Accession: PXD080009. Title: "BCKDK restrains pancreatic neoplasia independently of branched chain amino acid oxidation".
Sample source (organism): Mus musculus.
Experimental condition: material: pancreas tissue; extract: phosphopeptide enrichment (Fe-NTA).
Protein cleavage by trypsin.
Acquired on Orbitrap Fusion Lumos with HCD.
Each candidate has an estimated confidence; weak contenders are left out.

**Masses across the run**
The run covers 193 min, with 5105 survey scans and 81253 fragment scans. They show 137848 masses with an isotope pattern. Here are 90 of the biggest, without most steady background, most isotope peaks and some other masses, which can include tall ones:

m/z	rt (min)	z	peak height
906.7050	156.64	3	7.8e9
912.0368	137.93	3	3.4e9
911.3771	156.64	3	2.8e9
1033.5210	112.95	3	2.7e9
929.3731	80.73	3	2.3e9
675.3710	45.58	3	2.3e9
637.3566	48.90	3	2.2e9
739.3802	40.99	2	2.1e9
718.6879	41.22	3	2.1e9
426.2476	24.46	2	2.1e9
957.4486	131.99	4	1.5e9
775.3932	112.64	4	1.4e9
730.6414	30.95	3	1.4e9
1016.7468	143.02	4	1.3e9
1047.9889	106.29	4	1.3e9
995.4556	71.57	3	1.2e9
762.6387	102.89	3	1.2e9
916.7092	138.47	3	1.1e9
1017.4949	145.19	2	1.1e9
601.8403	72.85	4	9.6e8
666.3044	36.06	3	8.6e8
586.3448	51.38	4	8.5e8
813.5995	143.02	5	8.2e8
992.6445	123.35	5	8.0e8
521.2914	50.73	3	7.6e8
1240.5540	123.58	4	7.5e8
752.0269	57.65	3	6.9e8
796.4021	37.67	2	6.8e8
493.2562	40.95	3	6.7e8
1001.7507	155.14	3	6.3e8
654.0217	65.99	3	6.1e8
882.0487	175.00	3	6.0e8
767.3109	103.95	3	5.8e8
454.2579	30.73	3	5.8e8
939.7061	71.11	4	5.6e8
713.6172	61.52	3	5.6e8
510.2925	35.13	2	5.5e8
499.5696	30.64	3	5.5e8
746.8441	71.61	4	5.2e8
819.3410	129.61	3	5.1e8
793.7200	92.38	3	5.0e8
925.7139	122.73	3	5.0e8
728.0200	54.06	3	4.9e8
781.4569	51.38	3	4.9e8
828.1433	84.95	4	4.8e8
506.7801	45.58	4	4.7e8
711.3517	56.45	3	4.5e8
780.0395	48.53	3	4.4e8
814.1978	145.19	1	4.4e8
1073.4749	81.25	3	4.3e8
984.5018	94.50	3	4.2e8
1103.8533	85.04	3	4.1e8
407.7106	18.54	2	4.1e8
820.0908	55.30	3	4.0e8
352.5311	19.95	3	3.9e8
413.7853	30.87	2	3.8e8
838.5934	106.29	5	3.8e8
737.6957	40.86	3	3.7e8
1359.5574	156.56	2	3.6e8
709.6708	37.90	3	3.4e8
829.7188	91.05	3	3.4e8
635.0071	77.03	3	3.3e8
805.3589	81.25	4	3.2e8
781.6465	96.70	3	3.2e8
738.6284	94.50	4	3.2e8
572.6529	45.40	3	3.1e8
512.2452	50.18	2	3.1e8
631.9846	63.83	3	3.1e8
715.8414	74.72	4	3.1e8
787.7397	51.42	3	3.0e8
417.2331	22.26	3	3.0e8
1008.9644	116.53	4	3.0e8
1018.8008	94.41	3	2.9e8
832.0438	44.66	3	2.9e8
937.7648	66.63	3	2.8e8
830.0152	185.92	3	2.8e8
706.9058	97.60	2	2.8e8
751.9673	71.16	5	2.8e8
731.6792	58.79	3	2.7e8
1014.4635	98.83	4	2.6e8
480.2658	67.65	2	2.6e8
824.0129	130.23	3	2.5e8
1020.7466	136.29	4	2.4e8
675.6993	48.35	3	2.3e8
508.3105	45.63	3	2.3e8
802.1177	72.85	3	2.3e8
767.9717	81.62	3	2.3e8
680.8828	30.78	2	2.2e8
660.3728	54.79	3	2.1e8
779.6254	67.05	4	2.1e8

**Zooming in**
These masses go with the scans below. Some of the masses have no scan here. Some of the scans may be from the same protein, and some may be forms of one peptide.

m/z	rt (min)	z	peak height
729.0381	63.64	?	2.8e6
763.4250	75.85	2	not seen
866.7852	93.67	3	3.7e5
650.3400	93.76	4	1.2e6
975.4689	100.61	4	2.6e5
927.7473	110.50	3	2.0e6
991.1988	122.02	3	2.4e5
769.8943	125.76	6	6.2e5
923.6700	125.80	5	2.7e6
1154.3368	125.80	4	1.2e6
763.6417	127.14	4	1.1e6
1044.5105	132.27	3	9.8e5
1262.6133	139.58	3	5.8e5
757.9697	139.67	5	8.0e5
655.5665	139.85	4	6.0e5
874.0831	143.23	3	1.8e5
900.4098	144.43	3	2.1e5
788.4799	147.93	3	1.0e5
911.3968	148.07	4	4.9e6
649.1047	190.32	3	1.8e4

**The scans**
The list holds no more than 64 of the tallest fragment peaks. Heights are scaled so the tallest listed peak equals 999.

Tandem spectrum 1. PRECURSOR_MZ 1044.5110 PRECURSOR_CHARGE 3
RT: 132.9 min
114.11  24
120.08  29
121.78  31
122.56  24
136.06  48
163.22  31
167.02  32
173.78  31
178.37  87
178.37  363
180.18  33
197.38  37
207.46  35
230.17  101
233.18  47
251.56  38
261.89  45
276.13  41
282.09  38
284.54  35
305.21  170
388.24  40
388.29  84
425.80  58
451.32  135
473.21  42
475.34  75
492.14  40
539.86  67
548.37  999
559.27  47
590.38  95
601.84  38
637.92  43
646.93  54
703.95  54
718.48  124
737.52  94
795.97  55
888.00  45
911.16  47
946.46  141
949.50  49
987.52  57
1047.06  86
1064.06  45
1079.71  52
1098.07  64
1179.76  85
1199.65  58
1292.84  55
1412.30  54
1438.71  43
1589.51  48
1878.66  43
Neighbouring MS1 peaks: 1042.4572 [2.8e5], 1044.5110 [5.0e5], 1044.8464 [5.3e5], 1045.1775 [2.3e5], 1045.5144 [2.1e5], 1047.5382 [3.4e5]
Leading candidate: [TMTpro]-K[TMTpro]IVETINS[Phospho]DS[Phospho]DS[Phospho]EFGIPK[TMTpro] - 0.95
From: DNA topoisomerase 2-beta (Top2b, Q64511)
Assignments: immonium F (120.08); tag ion (305.21); b2^2 (425.80); y1 (451.32); b3^2 (475.34); b4^2 (539.86); y2 (548.37); b5^2 (590.38); b6-H2O^2 (637.92); b6^2 (646.93); b7^2 (703.95); y4 (718.48); b1 (737.52); b9-H3PO4^2 (795.97); b5 (1179.76); b6 (1292.84)

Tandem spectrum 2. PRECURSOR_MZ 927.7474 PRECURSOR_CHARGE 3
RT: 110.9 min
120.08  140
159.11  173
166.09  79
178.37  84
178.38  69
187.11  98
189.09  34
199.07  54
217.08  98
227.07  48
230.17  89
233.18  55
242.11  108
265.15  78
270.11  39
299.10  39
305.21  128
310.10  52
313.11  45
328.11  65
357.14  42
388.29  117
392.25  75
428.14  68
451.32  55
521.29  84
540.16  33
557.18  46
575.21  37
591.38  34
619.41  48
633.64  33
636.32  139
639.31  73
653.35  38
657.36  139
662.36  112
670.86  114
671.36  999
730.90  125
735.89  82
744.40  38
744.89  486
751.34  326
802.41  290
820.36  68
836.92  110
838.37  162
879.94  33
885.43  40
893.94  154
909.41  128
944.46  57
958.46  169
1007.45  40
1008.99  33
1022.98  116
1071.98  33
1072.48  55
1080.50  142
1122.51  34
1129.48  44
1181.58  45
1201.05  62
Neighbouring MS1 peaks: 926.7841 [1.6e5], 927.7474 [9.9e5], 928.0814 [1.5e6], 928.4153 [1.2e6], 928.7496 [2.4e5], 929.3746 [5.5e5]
Leading candidate: [TMTpro]-SEDDSAK[TMTpro]FDS[Phospho]NEEDTASVF - 0.99
From: DNA topoisomerase 2-beta (Top2b, Q64511)
Assignments: immonium F (120.08); int. SV-CO (159.11); y1 (166.09); int. SV (187.11); int. DT-CO (189.09); int. DT-H2O (199.07); int. DT (217.08); y2 (265.15); tag ion (305.21); b1 (392.25); b2 (521.29); int. SAK[TMTpro] (591.38); b3 (636.32); b7-H2O^2 (662.36); b7^2 (671.36); b8-H2O^2 (735.89); b8^2 (744.89); b4 (751.34); b9^2 (802.41); b5-H2O (820.36); b10-H3PO4^2 (836.92); b5 (838.37); b11-H3PO4^2 (893.94); b6 (909.41); b12-H3PO4^2 (958.46); b12^2 (1007.45); b13-H3PO4^2 (1022.98); b14-H3PO4^2 (1080.50); b14^2 (1129.48)

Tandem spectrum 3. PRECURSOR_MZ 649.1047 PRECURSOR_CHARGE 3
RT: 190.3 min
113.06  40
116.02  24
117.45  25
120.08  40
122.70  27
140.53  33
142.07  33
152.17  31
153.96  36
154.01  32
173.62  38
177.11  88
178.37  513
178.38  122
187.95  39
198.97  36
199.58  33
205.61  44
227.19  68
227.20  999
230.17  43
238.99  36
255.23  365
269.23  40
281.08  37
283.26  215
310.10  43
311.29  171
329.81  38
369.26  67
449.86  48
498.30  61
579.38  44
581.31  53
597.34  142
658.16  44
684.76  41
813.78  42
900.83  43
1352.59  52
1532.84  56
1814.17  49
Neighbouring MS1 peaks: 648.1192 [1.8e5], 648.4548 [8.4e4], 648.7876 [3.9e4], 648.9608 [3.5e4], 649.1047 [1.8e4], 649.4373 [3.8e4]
Leading candidate: unknown

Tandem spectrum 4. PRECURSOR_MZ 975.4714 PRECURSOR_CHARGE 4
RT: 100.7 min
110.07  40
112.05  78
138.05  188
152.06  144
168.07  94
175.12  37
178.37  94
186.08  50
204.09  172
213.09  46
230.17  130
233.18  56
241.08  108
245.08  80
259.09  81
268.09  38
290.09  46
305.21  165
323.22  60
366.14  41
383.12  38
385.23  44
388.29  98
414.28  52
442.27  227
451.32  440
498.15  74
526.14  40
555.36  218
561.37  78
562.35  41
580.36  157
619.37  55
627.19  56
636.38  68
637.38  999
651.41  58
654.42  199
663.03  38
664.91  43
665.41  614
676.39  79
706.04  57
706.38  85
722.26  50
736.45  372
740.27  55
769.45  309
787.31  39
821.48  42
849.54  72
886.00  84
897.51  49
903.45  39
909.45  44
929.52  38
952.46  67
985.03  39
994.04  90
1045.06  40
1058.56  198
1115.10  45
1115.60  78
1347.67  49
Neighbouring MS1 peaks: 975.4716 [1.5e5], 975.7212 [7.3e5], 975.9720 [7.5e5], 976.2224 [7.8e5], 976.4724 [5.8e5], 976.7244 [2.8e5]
Leading candidate: [TMTpro]-HIVNGAK[TMTpro]PNTESEEIS[Phospho]S[Phospho]EDDELVGEK[TMTpro] - 0.25 or [TMTpro]-HIVNGAK[TMTpro]PNTES[Phospho]EEIS[Phospho]SEDDELVGEK[TMTpro] - 0.20 or [TMTpro]-HIVNGAK[TMTpro]PNTES[Phospho]EEISS[Phospho]EDDELVGEK[TMTpro] - 0.15 or [TMTpro]-HIVNGAK[TMTpro]PNT[Phospho]ES[Phospho]EEISSEDDELVGEK[TMTpro] - 0.10
Localization is not certain.
From: Protein AATF (Aatf, Q9JKX4), if the peptide is right
Assignments for the first candidate: immonium H (110.07); tag ion (305.21); a1 (414.28); b1 (442.27); y1 (451.32); b2 (555.36); int. GAK[TMTpro] (561.37); y2-H2O (562.35); y2 (580.36); y3-H2O (619.37); y3 (637.38); b3 (654.42); y4 (736.45); y5 (849.54); b13-NH3^2 (985.03)

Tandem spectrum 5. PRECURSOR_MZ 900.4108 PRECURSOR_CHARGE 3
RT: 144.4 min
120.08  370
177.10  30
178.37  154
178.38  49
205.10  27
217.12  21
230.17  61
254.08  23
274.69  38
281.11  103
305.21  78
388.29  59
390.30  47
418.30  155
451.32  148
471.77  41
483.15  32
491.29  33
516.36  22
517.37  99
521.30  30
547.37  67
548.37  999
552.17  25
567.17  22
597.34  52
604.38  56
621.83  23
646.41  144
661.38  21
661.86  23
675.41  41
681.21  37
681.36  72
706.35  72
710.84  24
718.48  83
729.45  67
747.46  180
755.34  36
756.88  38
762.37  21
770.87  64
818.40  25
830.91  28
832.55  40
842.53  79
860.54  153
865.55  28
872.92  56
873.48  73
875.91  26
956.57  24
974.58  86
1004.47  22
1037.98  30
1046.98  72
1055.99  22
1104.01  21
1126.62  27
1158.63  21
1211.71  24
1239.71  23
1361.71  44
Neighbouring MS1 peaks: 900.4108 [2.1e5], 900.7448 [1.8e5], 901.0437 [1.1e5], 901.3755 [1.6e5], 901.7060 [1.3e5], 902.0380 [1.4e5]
Relative to scan 1, this peptide measures about 432.30 Da lighter. The peaks in common include scan 1's y1, y2 and y4. Moved by the same mass: scan 1's b5 to 747.46 (b4 here), b6 to 860.54 (b5 here).
Leading candidate: [TMTpro]-IVETINS[Phospho]DS[Phospho]DS[Phospho]EFGIPK[TMTpro] - 0.95
From: DNA topoisomerase 2-beta (Top2b, Q64511)
Assignments: immonium F (120.08); int. FG-CO (177.10); int. FG (205.10); y2^2 (274.69); tag ion (305.21); a1 (390.30); b1 (418.30); y1 (451.32); b2 (517.37); y2 (548.37); b3 (646.41); y4 (718.48); b4-H2O (729.45); b4 (747.46); a5 (832.55); b5-H2O (842.53); b5 (860.54); y5 (865.55); b6-H2O (956.57); b6 (974.58); b8-H3PO4 (1158.63)

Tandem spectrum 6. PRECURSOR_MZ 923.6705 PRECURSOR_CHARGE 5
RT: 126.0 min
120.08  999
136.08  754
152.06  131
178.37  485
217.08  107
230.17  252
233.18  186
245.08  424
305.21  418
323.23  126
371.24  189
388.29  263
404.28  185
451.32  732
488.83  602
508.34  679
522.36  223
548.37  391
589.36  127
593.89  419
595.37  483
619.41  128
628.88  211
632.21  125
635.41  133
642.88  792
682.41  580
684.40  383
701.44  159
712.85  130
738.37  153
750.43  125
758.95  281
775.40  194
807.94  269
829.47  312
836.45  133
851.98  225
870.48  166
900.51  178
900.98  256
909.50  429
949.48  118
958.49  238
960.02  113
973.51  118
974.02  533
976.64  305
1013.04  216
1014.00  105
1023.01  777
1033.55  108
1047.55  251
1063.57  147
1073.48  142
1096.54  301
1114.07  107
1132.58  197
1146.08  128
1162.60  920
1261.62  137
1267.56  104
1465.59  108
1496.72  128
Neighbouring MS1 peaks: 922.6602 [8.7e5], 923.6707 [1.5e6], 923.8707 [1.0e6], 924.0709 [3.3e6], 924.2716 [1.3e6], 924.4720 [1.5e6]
Leading candidate: [TMTpro]-VK[TMTpro]AS[Phospho]PITNDGEDEFVPSDGLDK[TMTpro]DEYAFSSGK[TMTpro] - 0.99
From: DNA topoisomerase 2-beta (Top2b, Q64511)
Assignments: immonium F (120.08); immonium Y (136.08); int. ED-CO (217.08); int. ED (245.08); tag ion (305.21); b1 (404.28); y1 (451.32); b4-H3PO4^2 (488.83); y2 (508.34); b6-H3PO4^2 (593.89); y3 (595.37); b6^2 (642.88); y4 (682.41); b7-H2O^2 (684.40); b8-H3PO4^2 (701.44); b8^2 (750.43); b9-H3PO4^2 (758.95); y16^3 (775.40); b9^2 (807.94); y5 (829.47); b10^2 (836.45); b11-H3PO4^2 (851.98); y10^2 (870.48); y6 (900.51); b11^2 (900.98); b12-H3PO4^2 (909.50); b12-H2O^2 (949.48); b12^2 (958.49); b13-H3PO4^2 (974.02); b4-H3PO4 (976.64); y13^2 (1013.04); b13-H2O^2 (1014.00); b13^2 (1023.01); b14-H3PO4^2 (1047.55); y7 (1063.57); b14^2 (1096.54); y15^2 (1114.07); b15^2 (1146.08); y16^2 (1162.60)

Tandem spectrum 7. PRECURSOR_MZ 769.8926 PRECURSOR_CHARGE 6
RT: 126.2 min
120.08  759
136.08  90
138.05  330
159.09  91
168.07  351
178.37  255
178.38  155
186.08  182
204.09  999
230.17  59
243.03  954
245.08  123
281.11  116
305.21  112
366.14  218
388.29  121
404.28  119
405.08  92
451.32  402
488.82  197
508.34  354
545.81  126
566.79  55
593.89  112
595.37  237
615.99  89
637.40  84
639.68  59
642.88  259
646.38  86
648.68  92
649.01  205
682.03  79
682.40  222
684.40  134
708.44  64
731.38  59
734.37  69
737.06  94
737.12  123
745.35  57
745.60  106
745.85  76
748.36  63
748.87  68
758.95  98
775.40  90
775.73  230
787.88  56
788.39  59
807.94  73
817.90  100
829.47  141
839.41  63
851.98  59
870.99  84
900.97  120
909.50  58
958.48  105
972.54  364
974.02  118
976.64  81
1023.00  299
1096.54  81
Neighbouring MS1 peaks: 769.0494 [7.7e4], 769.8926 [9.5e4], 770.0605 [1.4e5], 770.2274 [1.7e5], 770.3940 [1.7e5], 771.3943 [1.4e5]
The same neutral mass as scan 6, in a different charge state and at about the same time. Shared peaks include scan 6's b13^2, b14^2, y1, y2, y3, y4, y5 and y16^3.
Leading candidate: [TMTpro]-VK[TMTpro]AS[Phospho]PITNDGEDEFVPSDGLDK[TMTpro]DEYAFSSGK[TMTpro] - 0.90
From: DNA topoisomerase 2-beta (Top2b, Q64511)
Assignments: immonium F (120.08); immonium Y (136.08); tag ion (305.21); b1 (404.28); y1 (451.32); b4-H3PO4^2 (488.82); y2 (508.34); b6-H3PO4^2 (593.89); y3 (595.37); b6^2 (642.88); y4 (682.40); b7-H2O^2 (684.40); b9-H3PO4^2 (758.95); y16^3 (775.40); y16^3 isotope (775.73); b9^2 (807.94); y5 (829.47); b11-H3PO4^2 (851.98); b11^2 (900.97); b12-H3PO4^2 (909.50); b12^2 (958.48); b13-H3PO4^2 (974.02); b4-H3PO4 (976.64); b13^2 (1023.00); b14^2 (1096.54)

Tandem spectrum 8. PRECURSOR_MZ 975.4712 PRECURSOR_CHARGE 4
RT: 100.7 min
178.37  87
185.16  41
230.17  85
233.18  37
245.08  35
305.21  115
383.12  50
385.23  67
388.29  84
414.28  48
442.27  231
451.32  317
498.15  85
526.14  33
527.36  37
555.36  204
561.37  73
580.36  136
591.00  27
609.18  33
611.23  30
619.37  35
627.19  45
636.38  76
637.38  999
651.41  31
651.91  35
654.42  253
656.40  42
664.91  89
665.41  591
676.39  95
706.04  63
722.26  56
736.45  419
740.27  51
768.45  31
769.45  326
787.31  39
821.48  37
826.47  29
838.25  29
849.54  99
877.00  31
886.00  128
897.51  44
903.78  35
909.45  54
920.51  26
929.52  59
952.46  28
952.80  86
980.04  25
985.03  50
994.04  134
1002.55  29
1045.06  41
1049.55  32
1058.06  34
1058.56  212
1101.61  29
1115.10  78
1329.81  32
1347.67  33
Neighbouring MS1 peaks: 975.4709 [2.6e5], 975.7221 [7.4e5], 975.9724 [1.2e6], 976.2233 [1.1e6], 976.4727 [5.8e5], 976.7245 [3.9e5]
Leading candidate: [TMTpro]-HIVNGAK[TMTpro]PNTESEEIS[Phospho]S[Phospho]EDDELVGEK[TMTpro] - 0.45 or [TMTpro]-HIVNGAK[TMTpro]PNTES[Phospho]EEIS[Phospho]SEDDELVGEK[TMTpro] - 0.15 or [TMTpro]-HIVNGAK[TMTpro]PNTES[Phospho]EEISS[Phospho]EDDELVGEK[TMTpro] - 0.10 or [TMTpro]-HIVNGAK[TMTpro]PNT[Phospho]ES[Phospho]EEISSEDDELVGEK[TMTpro] - 0.10
Localization is not certain.
From: Protein AATF (Aatf, Q9JKX4), if the peptide is right
Assignments for the first candidate: int. ED (245.08); tag ion (305.21); a1 (414.28); b1 (442.27); y1 (451.32); a2 (527.36); b2 (555.36); int. GAK[TMTpro] (561.37); y2 (580.36); y3-H2O (619.37); y3 (637.38); b3 (654.42); b7-NH3^2 (656.40); y4 (736.45); y5 (849.54); b11-NH3^2 (877.00); b12-NH3^2 (920.51); b13-NH3^2 (985.03); b14-NH3^2 (1049.55); b14^2 (1058.06)

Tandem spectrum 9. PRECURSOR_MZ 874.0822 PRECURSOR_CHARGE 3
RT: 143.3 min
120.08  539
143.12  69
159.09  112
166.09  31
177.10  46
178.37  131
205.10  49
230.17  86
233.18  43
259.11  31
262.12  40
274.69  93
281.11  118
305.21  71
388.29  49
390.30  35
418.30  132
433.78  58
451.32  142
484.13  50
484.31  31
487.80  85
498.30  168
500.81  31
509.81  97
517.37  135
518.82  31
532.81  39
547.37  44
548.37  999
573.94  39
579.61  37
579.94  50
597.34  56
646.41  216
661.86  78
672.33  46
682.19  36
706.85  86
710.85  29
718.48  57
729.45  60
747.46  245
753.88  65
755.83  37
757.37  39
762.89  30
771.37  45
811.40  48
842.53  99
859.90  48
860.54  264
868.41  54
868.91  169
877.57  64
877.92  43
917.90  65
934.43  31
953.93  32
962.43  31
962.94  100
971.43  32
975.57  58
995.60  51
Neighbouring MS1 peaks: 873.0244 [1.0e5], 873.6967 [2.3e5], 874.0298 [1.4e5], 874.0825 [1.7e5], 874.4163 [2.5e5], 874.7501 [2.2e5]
Relative to scan 5, the neutral mass is about 78.99 Da lighter. The peaks in common include that scan's b2, b3, b4, b5, y1, y2, y2^2 and y4.
Leading candidate: [TMTpro]-IVETIN[Deamidated]S[Phospho]DSDS[Phospho]EFGIPK[TMTpro] - 0.65
From: DNA topoisomerase 2-beta (Top2b, Q64511), if the peptide is right
Assignments: immonium F (120.08); int. FG-CO (177.10); int. FG (205.10); y2^2 (274.69); tag ion (305.21); a1 (390.30); b1 (418.30); y1 (451.32); b2 (517.37); y2 (548.37); b3 (646.41); y4 (718.48); b4-H2O (729.45); b4 (747.46); b5-H2O (842.53); b5 (860.54); precursor-NH3^3 (868.41); b6 (975.57)

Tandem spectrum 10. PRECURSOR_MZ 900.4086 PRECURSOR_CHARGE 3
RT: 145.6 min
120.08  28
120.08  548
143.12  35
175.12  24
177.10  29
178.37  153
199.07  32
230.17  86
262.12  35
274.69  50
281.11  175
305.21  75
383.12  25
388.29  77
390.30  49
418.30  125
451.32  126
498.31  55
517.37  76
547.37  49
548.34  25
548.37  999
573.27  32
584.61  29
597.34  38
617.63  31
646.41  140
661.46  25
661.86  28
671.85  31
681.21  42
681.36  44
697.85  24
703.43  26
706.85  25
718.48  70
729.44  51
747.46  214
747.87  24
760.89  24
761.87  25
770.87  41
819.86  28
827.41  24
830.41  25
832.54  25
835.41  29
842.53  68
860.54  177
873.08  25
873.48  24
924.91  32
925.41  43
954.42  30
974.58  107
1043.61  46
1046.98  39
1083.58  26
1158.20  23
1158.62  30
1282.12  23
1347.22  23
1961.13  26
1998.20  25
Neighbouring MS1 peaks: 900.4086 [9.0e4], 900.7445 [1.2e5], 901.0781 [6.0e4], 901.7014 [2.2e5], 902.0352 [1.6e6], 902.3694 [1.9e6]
The same precursor as scan 5. The peaks in common include scan 5's b3, b4, b5, b6, y1, y2, y2^2 and y4.
Leading candidate: [TMTpro]-IVETINS[Phospho]DS[Phospho]DS[Phospho]EFGIPK[TMTpro] - 0.95
From: DNA topoisomerase 2-beta (Top2b, Q64511)
Assignments: immonium F (120.08); y2^2 (274.69); tag ion (305.21); a1 (390.30); b1 (418.30); y1 (451.32); b2 (517.37); y2 (548.37); b3 (646.41); y3 (661.46); y4 (718.48); b4-H2O (729.44); b4 (747.46); a5 (832.54); b5-H2O (842.53); b5 (860.54); b6 (974.58); b7-H3PO4 (1043.61); b8-H3PO4 (1158.62)

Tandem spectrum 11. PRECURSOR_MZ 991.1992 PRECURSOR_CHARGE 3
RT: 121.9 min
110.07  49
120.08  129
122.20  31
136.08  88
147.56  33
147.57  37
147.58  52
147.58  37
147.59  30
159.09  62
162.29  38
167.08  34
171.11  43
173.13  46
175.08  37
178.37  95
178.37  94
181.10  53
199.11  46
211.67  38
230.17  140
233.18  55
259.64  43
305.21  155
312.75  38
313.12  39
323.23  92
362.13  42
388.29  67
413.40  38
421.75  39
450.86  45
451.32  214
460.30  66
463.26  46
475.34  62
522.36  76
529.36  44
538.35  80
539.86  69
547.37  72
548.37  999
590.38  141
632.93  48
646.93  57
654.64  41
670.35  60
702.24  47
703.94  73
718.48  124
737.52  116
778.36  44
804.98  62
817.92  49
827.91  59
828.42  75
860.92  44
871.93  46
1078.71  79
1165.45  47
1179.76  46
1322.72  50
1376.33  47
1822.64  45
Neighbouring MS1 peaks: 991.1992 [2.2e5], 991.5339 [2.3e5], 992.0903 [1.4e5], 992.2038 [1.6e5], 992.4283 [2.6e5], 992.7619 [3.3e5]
Relative to scan 1, this peptide measures about 159.94 Da lighter. Recurring here: that scan's b4^2, b5, b5^2, b6^2, b7^2, y1, y2 and y4.
Leading candidate: [TMTpro]-K[TMTpro]IVETINSDSDS[Phospho]EFGIPK[TMTpro] - 0.55 or [TMTpro]-K[TMTpro]IVETINSDS[Phospho]DSEFGIPK[TMTpro] - 0.40
Localization is not certain.
From: DNA topoisomerase 2-beta (Top2b, Q64511)
Assignments for the first candidate: immonium F (120.08); int. GI (171.11); tag ion (305.21); y1 (451.32); b3^2 (475.34); b4^2 (539.86); y2 (548.37); b5^2 (590.38); b6^2 (646.93); b7^2 (703.94); y4 (718.48); b1 (737.52); b9^2 (804.98); b4 (1078.71); b5 (1179.76)

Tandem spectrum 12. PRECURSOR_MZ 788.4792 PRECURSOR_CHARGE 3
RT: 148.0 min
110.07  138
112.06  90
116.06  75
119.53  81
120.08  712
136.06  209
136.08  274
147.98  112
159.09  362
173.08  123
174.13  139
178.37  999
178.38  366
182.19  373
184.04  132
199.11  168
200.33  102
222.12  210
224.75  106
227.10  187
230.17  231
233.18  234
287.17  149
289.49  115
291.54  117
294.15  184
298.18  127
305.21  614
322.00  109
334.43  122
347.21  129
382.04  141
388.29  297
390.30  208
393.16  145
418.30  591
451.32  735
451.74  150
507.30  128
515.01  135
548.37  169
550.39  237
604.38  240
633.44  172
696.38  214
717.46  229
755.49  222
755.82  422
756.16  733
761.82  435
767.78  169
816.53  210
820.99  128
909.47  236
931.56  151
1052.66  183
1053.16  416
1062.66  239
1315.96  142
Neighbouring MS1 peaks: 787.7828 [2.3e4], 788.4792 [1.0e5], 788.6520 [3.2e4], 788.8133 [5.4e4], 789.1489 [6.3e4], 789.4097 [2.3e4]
Leading candidate: [TMTpro]-IWLVDS[Phospho]K[TMTpro]GLIVK[TMTpro] - 0.99
From: NADP-dependent malic enzyme (Me1, P06801)
Assignments: immonium W (159.09); tag ion (305.21); a1 (390.30); b1 (418.30); y1 (451.32); y2 (550.39); b2 (604.38); y6^2 (633.44); b3 (717.46); precursor-H3PO4^3 (755.82); precursor-H3PO4^3 isotope (756.16); b4 (816.53); b5 (931.56)

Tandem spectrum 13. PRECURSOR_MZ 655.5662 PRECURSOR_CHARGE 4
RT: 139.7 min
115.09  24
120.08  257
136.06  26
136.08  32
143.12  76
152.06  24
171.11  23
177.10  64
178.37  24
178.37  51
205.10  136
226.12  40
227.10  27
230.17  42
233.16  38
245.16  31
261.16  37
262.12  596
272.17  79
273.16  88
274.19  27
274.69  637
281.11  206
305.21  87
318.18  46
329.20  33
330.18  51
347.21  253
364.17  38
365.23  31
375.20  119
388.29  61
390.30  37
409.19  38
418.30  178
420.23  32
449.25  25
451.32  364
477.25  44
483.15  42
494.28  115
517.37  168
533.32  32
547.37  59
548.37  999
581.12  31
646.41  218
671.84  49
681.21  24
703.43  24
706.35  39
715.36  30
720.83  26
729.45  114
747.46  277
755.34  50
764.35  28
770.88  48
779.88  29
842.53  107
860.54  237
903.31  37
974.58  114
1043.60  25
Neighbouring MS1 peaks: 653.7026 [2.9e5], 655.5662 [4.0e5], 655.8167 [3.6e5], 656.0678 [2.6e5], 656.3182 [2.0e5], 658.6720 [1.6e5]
Against scan 10, the neutral mass is about 79.97 Da lighter. Recurring here: scan 10's b2, b3, b4, b5, b6, y1, y2 and y2^2.
Leading candidate: [TMTpro]-IVETINS[Phospho]DS[Phospho]DSEFGIPK[TMTpro] - 0.65 or [TMTpro]-IVETINS[Phospho]DSDS[Phospho]EFGIPK[TMTpro] - 0.15 or [TMTpro]-IVETINSDS[Phospho]DS[Phospho]EFGIPK[TMTpro] - 0.15
Localization is not certain.
From: DNA topoisomerase 2-beta (Top2b, Q64511)
Assignments for the first candidate: immonium F (120.08); int. GI-CO (143.12); int. GI (171.11); int. FG-CO (177.10); int. FG (205.10); y2^2 (274.69); tag ion (305.21); int. FGI (318.18); a1 (390.30); b1 (418.30); y1 (451.32); b2 (517.37); y2 (548.37); b3 (646.41); b4-H2O (729.45); b4 (747.46); b5-H2O (842.53); b5 (860.54); b6 (974.58); b7-H3PO4 (1043.60)

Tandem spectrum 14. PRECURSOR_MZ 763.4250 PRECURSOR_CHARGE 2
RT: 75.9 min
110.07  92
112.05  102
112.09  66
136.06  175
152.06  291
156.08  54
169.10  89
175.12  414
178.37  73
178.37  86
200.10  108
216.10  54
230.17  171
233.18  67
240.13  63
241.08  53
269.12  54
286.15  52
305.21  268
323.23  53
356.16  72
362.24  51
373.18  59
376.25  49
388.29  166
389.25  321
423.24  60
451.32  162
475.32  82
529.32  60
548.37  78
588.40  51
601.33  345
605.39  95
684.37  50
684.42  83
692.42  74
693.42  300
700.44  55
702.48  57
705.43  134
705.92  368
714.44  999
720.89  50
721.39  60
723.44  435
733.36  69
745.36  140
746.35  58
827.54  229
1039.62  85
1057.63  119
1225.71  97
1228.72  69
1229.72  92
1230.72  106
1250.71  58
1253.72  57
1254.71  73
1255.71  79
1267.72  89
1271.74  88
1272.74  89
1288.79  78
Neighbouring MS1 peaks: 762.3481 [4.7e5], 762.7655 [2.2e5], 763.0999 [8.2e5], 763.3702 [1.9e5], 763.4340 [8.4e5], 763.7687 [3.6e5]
Leading candidate: [TMTpro]-GILRT[Phospho]PDTIR - 0.99
From: Clathrin heavy chain 1 (Cltc, Q68FD5)
Assignments: immonium R-NH3 (112.09); y1 (175.12); tag ion (305.21); b1 (362.24); y3 (389.25); b2 (475.32); b3 (588.40); y5 (601.33); y6-H3PO4 (684.37); precursor-H3PO4^2 (714.44); b5-H3PO4 (827.54); b7-H3PO4 (1039.62)

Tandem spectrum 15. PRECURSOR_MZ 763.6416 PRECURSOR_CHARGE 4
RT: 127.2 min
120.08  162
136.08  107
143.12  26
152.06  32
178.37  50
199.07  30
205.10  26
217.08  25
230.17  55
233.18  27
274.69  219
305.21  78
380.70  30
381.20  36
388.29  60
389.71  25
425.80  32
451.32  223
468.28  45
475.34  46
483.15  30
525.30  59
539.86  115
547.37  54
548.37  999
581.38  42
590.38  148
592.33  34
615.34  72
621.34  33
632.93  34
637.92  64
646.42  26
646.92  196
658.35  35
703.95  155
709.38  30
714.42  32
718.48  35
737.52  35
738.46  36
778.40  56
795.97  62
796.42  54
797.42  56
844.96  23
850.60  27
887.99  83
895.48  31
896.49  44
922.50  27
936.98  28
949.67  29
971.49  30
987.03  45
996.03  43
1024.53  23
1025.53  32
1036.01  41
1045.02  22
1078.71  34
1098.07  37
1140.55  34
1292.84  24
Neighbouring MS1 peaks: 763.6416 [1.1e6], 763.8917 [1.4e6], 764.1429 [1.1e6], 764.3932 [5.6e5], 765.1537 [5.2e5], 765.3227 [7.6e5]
Relative to scan 1, the neutral mass is about 79.97 Da lighter. Recurring here: scan 1's b4^2, b5^2, b6, b6^2, b7^2, y1, y2 and y4.
Leading candidate: [TMTpro]-K[TMTpro]IVETINS[Phospho]DS[Phospho]DSEFGIPK[TMTpro] - 0.70 or [TMTpro]-K[TMTpro]IVETINS[Phospho]DSDS[Phospho]EFGIPK[TMTpro] - 0.30
Localization is not certain.
From: DNA topoisomerase 2-beta (Top2b, Q64511)
Assignments for the first candidate: immonium F (120.08); int. SE-H2O (199.07); int. FG (205.10); int. SE (217.08); y2^2 (274.69); tag ion (305.21); b2^2 (425.80); y1 (451.32); b3^2 (475.34); b4^2 (539.86); y2 (548.37); b5-H2O^2 (581.38); b5^2 (590.38); b6-H2O^2 (637.92); b6^2 (646.92); b7^2 (703.95); y4 (718.48); b1 (737.52); b8-H3PO4^2 (738.46); b9-H3PO4^2 (795.97); b9^2 (844.96); b2 (850.60); b11-H3PO4^2 (936.98); b3 (949.67); b13-H3PO4^2 (1045.02); b4 (1078.71); b6 (1292.84)

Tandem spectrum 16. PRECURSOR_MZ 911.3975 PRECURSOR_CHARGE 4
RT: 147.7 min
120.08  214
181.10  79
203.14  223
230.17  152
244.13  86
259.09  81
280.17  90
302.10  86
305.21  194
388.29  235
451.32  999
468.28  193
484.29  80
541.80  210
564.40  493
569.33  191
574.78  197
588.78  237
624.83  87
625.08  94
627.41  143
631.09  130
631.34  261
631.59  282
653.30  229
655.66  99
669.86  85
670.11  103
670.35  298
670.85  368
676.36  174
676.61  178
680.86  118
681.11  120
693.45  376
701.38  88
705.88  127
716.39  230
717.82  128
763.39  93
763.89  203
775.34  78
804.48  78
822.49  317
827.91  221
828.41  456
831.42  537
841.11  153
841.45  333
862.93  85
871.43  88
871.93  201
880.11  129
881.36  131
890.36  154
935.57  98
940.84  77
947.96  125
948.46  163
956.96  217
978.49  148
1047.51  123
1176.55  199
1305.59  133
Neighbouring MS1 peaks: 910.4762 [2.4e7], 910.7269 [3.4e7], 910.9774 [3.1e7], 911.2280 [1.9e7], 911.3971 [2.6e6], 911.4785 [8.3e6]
Leading candidate: [TMTpro]-YTFDFS[Phospho]EEEDDDAAAADDSNDLEELK[TMTpro] - 0.99
From: DNA topoisomerase 2-beta (Top2b, Q64511)
Assignments: immonium F (120.08); int. DDA (302.10); tag ion (305.21); y1 (451.32); b1 (468.28); y2 (564.40); b2 (569.33); y3 (693.45); b3 (716.39); y4-H2O (804.48); y4 (822.49); b4 (831.42); y5 (935.57); b5 (978.49); b6-H3PO4 (1047.51); b7-H3PO4 (1176.55); b8-H3PO4 (1305.59)

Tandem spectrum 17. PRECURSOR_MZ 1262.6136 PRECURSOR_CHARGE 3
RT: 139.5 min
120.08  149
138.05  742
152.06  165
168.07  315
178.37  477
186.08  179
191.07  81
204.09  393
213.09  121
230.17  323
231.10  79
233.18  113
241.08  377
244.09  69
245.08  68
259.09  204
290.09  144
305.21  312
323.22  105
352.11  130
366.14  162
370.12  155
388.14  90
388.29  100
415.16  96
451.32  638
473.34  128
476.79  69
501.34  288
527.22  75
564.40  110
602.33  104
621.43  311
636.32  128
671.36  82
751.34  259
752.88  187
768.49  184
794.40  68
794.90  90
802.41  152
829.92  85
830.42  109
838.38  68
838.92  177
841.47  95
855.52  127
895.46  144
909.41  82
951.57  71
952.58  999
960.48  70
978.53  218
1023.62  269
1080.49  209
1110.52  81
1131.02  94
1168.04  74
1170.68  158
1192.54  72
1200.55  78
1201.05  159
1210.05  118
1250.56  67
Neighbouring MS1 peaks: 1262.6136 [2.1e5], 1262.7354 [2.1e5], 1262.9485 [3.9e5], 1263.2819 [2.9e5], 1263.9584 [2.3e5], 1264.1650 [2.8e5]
Compared with scan 2, this peptide measures about 1004.60 Da heavier. Recurring here: that scan's b3, b4, b5, b6, b7^2 and b9^2. Moved by the same mass: that scan's y1 to 1170.68 (y8 here).
Leading candidate: [TMTpro]-SEDDSAK[TMTpro]FDS[Phospho]NEEDTASVFAPSFGLK[TMTpro] - 0.90 or [TMTpro]-SEDDSAK[TMTpro]FDSNEEDT[Phospho]ASVFAPSFGLK[TMTpro] - 0.05
Localization is not certain.
From: DNA topoisomerase 2-beta (Top2b, Q64511)
Assignments for the first candidate: immonium F (120.08); tag ion (305.21); y1 (451.32); y6^2 (476.79); y2 (564.40); y3 (621.43); b3 (636.32); b7^2 (671.36); b4 (751.34); y4 (768.49); b9^2 (802.41); b5 (838.38); y5 (855.52); b6 (909.41); y6 (952.58); y7 (1023.62); b14-H3PO4^2 (1080.49); b15-H3PO4^2 (1131.02); y8 (1170.68); b17-H3PO4^2 (1210.05)

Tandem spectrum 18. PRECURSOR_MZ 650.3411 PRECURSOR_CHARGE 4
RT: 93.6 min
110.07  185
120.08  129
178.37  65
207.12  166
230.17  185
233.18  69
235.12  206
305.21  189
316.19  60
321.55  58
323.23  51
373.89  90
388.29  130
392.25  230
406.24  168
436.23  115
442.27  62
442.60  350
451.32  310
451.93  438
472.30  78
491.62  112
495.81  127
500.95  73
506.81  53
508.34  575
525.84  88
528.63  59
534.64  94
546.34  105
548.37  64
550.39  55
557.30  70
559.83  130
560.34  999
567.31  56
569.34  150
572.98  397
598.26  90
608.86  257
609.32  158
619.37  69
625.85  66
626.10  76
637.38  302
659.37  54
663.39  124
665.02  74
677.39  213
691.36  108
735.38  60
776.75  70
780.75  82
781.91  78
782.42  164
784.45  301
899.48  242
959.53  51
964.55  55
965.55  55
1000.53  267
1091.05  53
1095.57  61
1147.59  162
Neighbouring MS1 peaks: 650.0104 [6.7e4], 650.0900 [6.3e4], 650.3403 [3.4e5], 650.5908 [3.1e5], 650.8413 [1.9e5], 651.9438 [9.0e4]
Leading candidate: [TMTpro]-SPS[Phospho]K[TMTpro]EPHFTDFEGK[TMTpro] - 0.85 or [TMTpro]-S[Phospho]PSK[TMTpro]EPHFTDFEGK[TMTpro] - 0.10
Localization is not certain.
From: Sodium-coupled neutral amino acid transporter 3 (Slc38a3, Q9DCP2)
Assignments for the first candidate: immonium H (110.07); immonium F (120.08); int. PH-CO (207.12); int. PH (235.12); tag ion (305.21); b1 (392.25); y1 (451.32); b4-H3PO4^2 (495.81); y2 (508.34); b5-H3PO4^2 (560.34); int. PHFTD (598.26); b6-H3PO4^2 (608.86); b5^2 (609.32); y3-H2O (619.37); precursor-H3PO4^4 (625.85); precursor-H3PO4^4 isotope (626.10); y3 (637.38); b7-H3PO4^2 (677.39); y9^2 (691.36); y4 (784.45); y5 (899.48); y6 (1000.53); y7 (1147.59)

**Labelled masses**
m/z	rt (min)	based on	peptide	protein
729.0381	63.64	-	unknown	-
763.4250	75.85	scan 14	[TMTpro]-GILRT[Phospho]PDTIR	Cltc
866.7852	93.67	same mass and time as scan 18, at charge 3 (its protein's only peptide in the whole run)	[TMTpro]-SPS[Phospho]K[TMTpro]EPHFTDFEGK[TMTpro] (site uncertain)	Slc38a3 (rests on one peptide)
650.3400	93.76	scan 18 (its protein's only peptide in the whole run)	[TMTpro]-SPS[Phospho]K[TMTpro]EPHFTDFEGK[TMTpro] (site uncertain)	Slc38a3 (rests on one peptide)
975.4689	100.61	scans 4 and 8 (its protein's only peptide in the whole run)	[TMTpro]-HIVNGAK[TMTpro]PNTESEEIS[Phospho]S[Phospho]EDDELVGEK[TMTpro] (only a guess)	Aatf, if the peptide is right (rests on one peptide)
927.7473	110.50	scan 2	[TMTpro]-SEDDSAK[TMTpro]FDS[Phospho]NEEDTASVF	Top2b
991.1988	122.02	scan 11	[TMTpro]-K[TMTpro]IVETINSDSDS[Phospho]EFGIPK[TMTpro] (site uncertain)	Top2b
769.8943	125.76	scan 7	[TMTpro]-VK[TMTpro]AS[Phospho]PITNDGEDEFVPSDGLDK[TMTpro]DEYAFSSGK[TMTpro]	Top2b
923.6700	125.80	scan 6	[TMTpro]-VK[TMTpro]AS[Phospho]PITNDGEDEFVPSDGLDK[TMTpro]DEYAFSSGK[TMTpro]	Top2b
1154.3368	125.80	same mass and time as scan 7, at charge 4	[TMTpro]-VK[TMTpro]AS[Phospho]PITNDGEDEFVPSDGLDK[TMTpro]DEYAFSSGK[TMTpro]	Top2b
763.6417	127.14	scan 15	[TMTpro]-K[TMTpro]IVETINS[Phospho]DS[Phospho]DSEFGIPK[TMTpro] (site uncertain)	Top2b
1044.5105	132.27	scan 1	[TMTpro]-K[TMTpro]IVETINS[Phospho]DS[Phospho]DS[Phospho]EFGIPK[TMTpro]	Top2b
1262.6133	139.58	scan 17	[TMTpro]-SEDDSAK[TMTpro]FDS[Phospho]NEEDTASVFAPSFGLK[TMTpro] (site uncertain)	Top2b
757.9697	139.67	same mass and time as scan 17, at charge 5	[TMTpro]-SEDDSAK[TMTpro]FDS[Phospho]NEEDTASVFAPSFGLK[TMTpro] (site uncertain)	Top2b
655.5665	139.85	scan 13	[TMTpro]-IVETINS[Phospho]DS[Phospho]DSEFGIPK[TMTpro] (site uncertain)	Top2b
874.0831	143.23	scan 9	[TMTpro]-IVETIN[Deamidated]S[Phospho]DSDS[Phospho]EFGIPK[TMTpro] (uncertain)	Top2b, if the peptide is right
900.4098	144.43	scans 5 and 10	[TMTpro]-IVETINS[Phospho]DS[Phospho]DS[Phospho]EFGIPK[TMTpro]	Top2b
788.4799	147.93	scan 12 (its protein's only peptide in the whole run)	[TMTpro]-IWLVDS[Phospho]K[TMTpro]GLIVK[TMTpro]	Me1 (rests on one peptide)
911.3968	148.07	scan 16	[TMTpro]-YTFDFS[Phospho]EEEDDDAAAADDSNDLEELK[TMTpro]	Top2b
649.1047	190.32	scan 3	unknown	-

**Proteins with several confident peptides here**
- Scans 1, 2, 5, 6, 7, 10, 11, 13, 15, 16 and 17: 6 peptides of DNA topoisomerase 2-beta (Top2b, Q64511). These scans cover residues 1358-1414, 1444-1469 and 1502-1519 of its 1612 residues. Scan 9 may belong here too.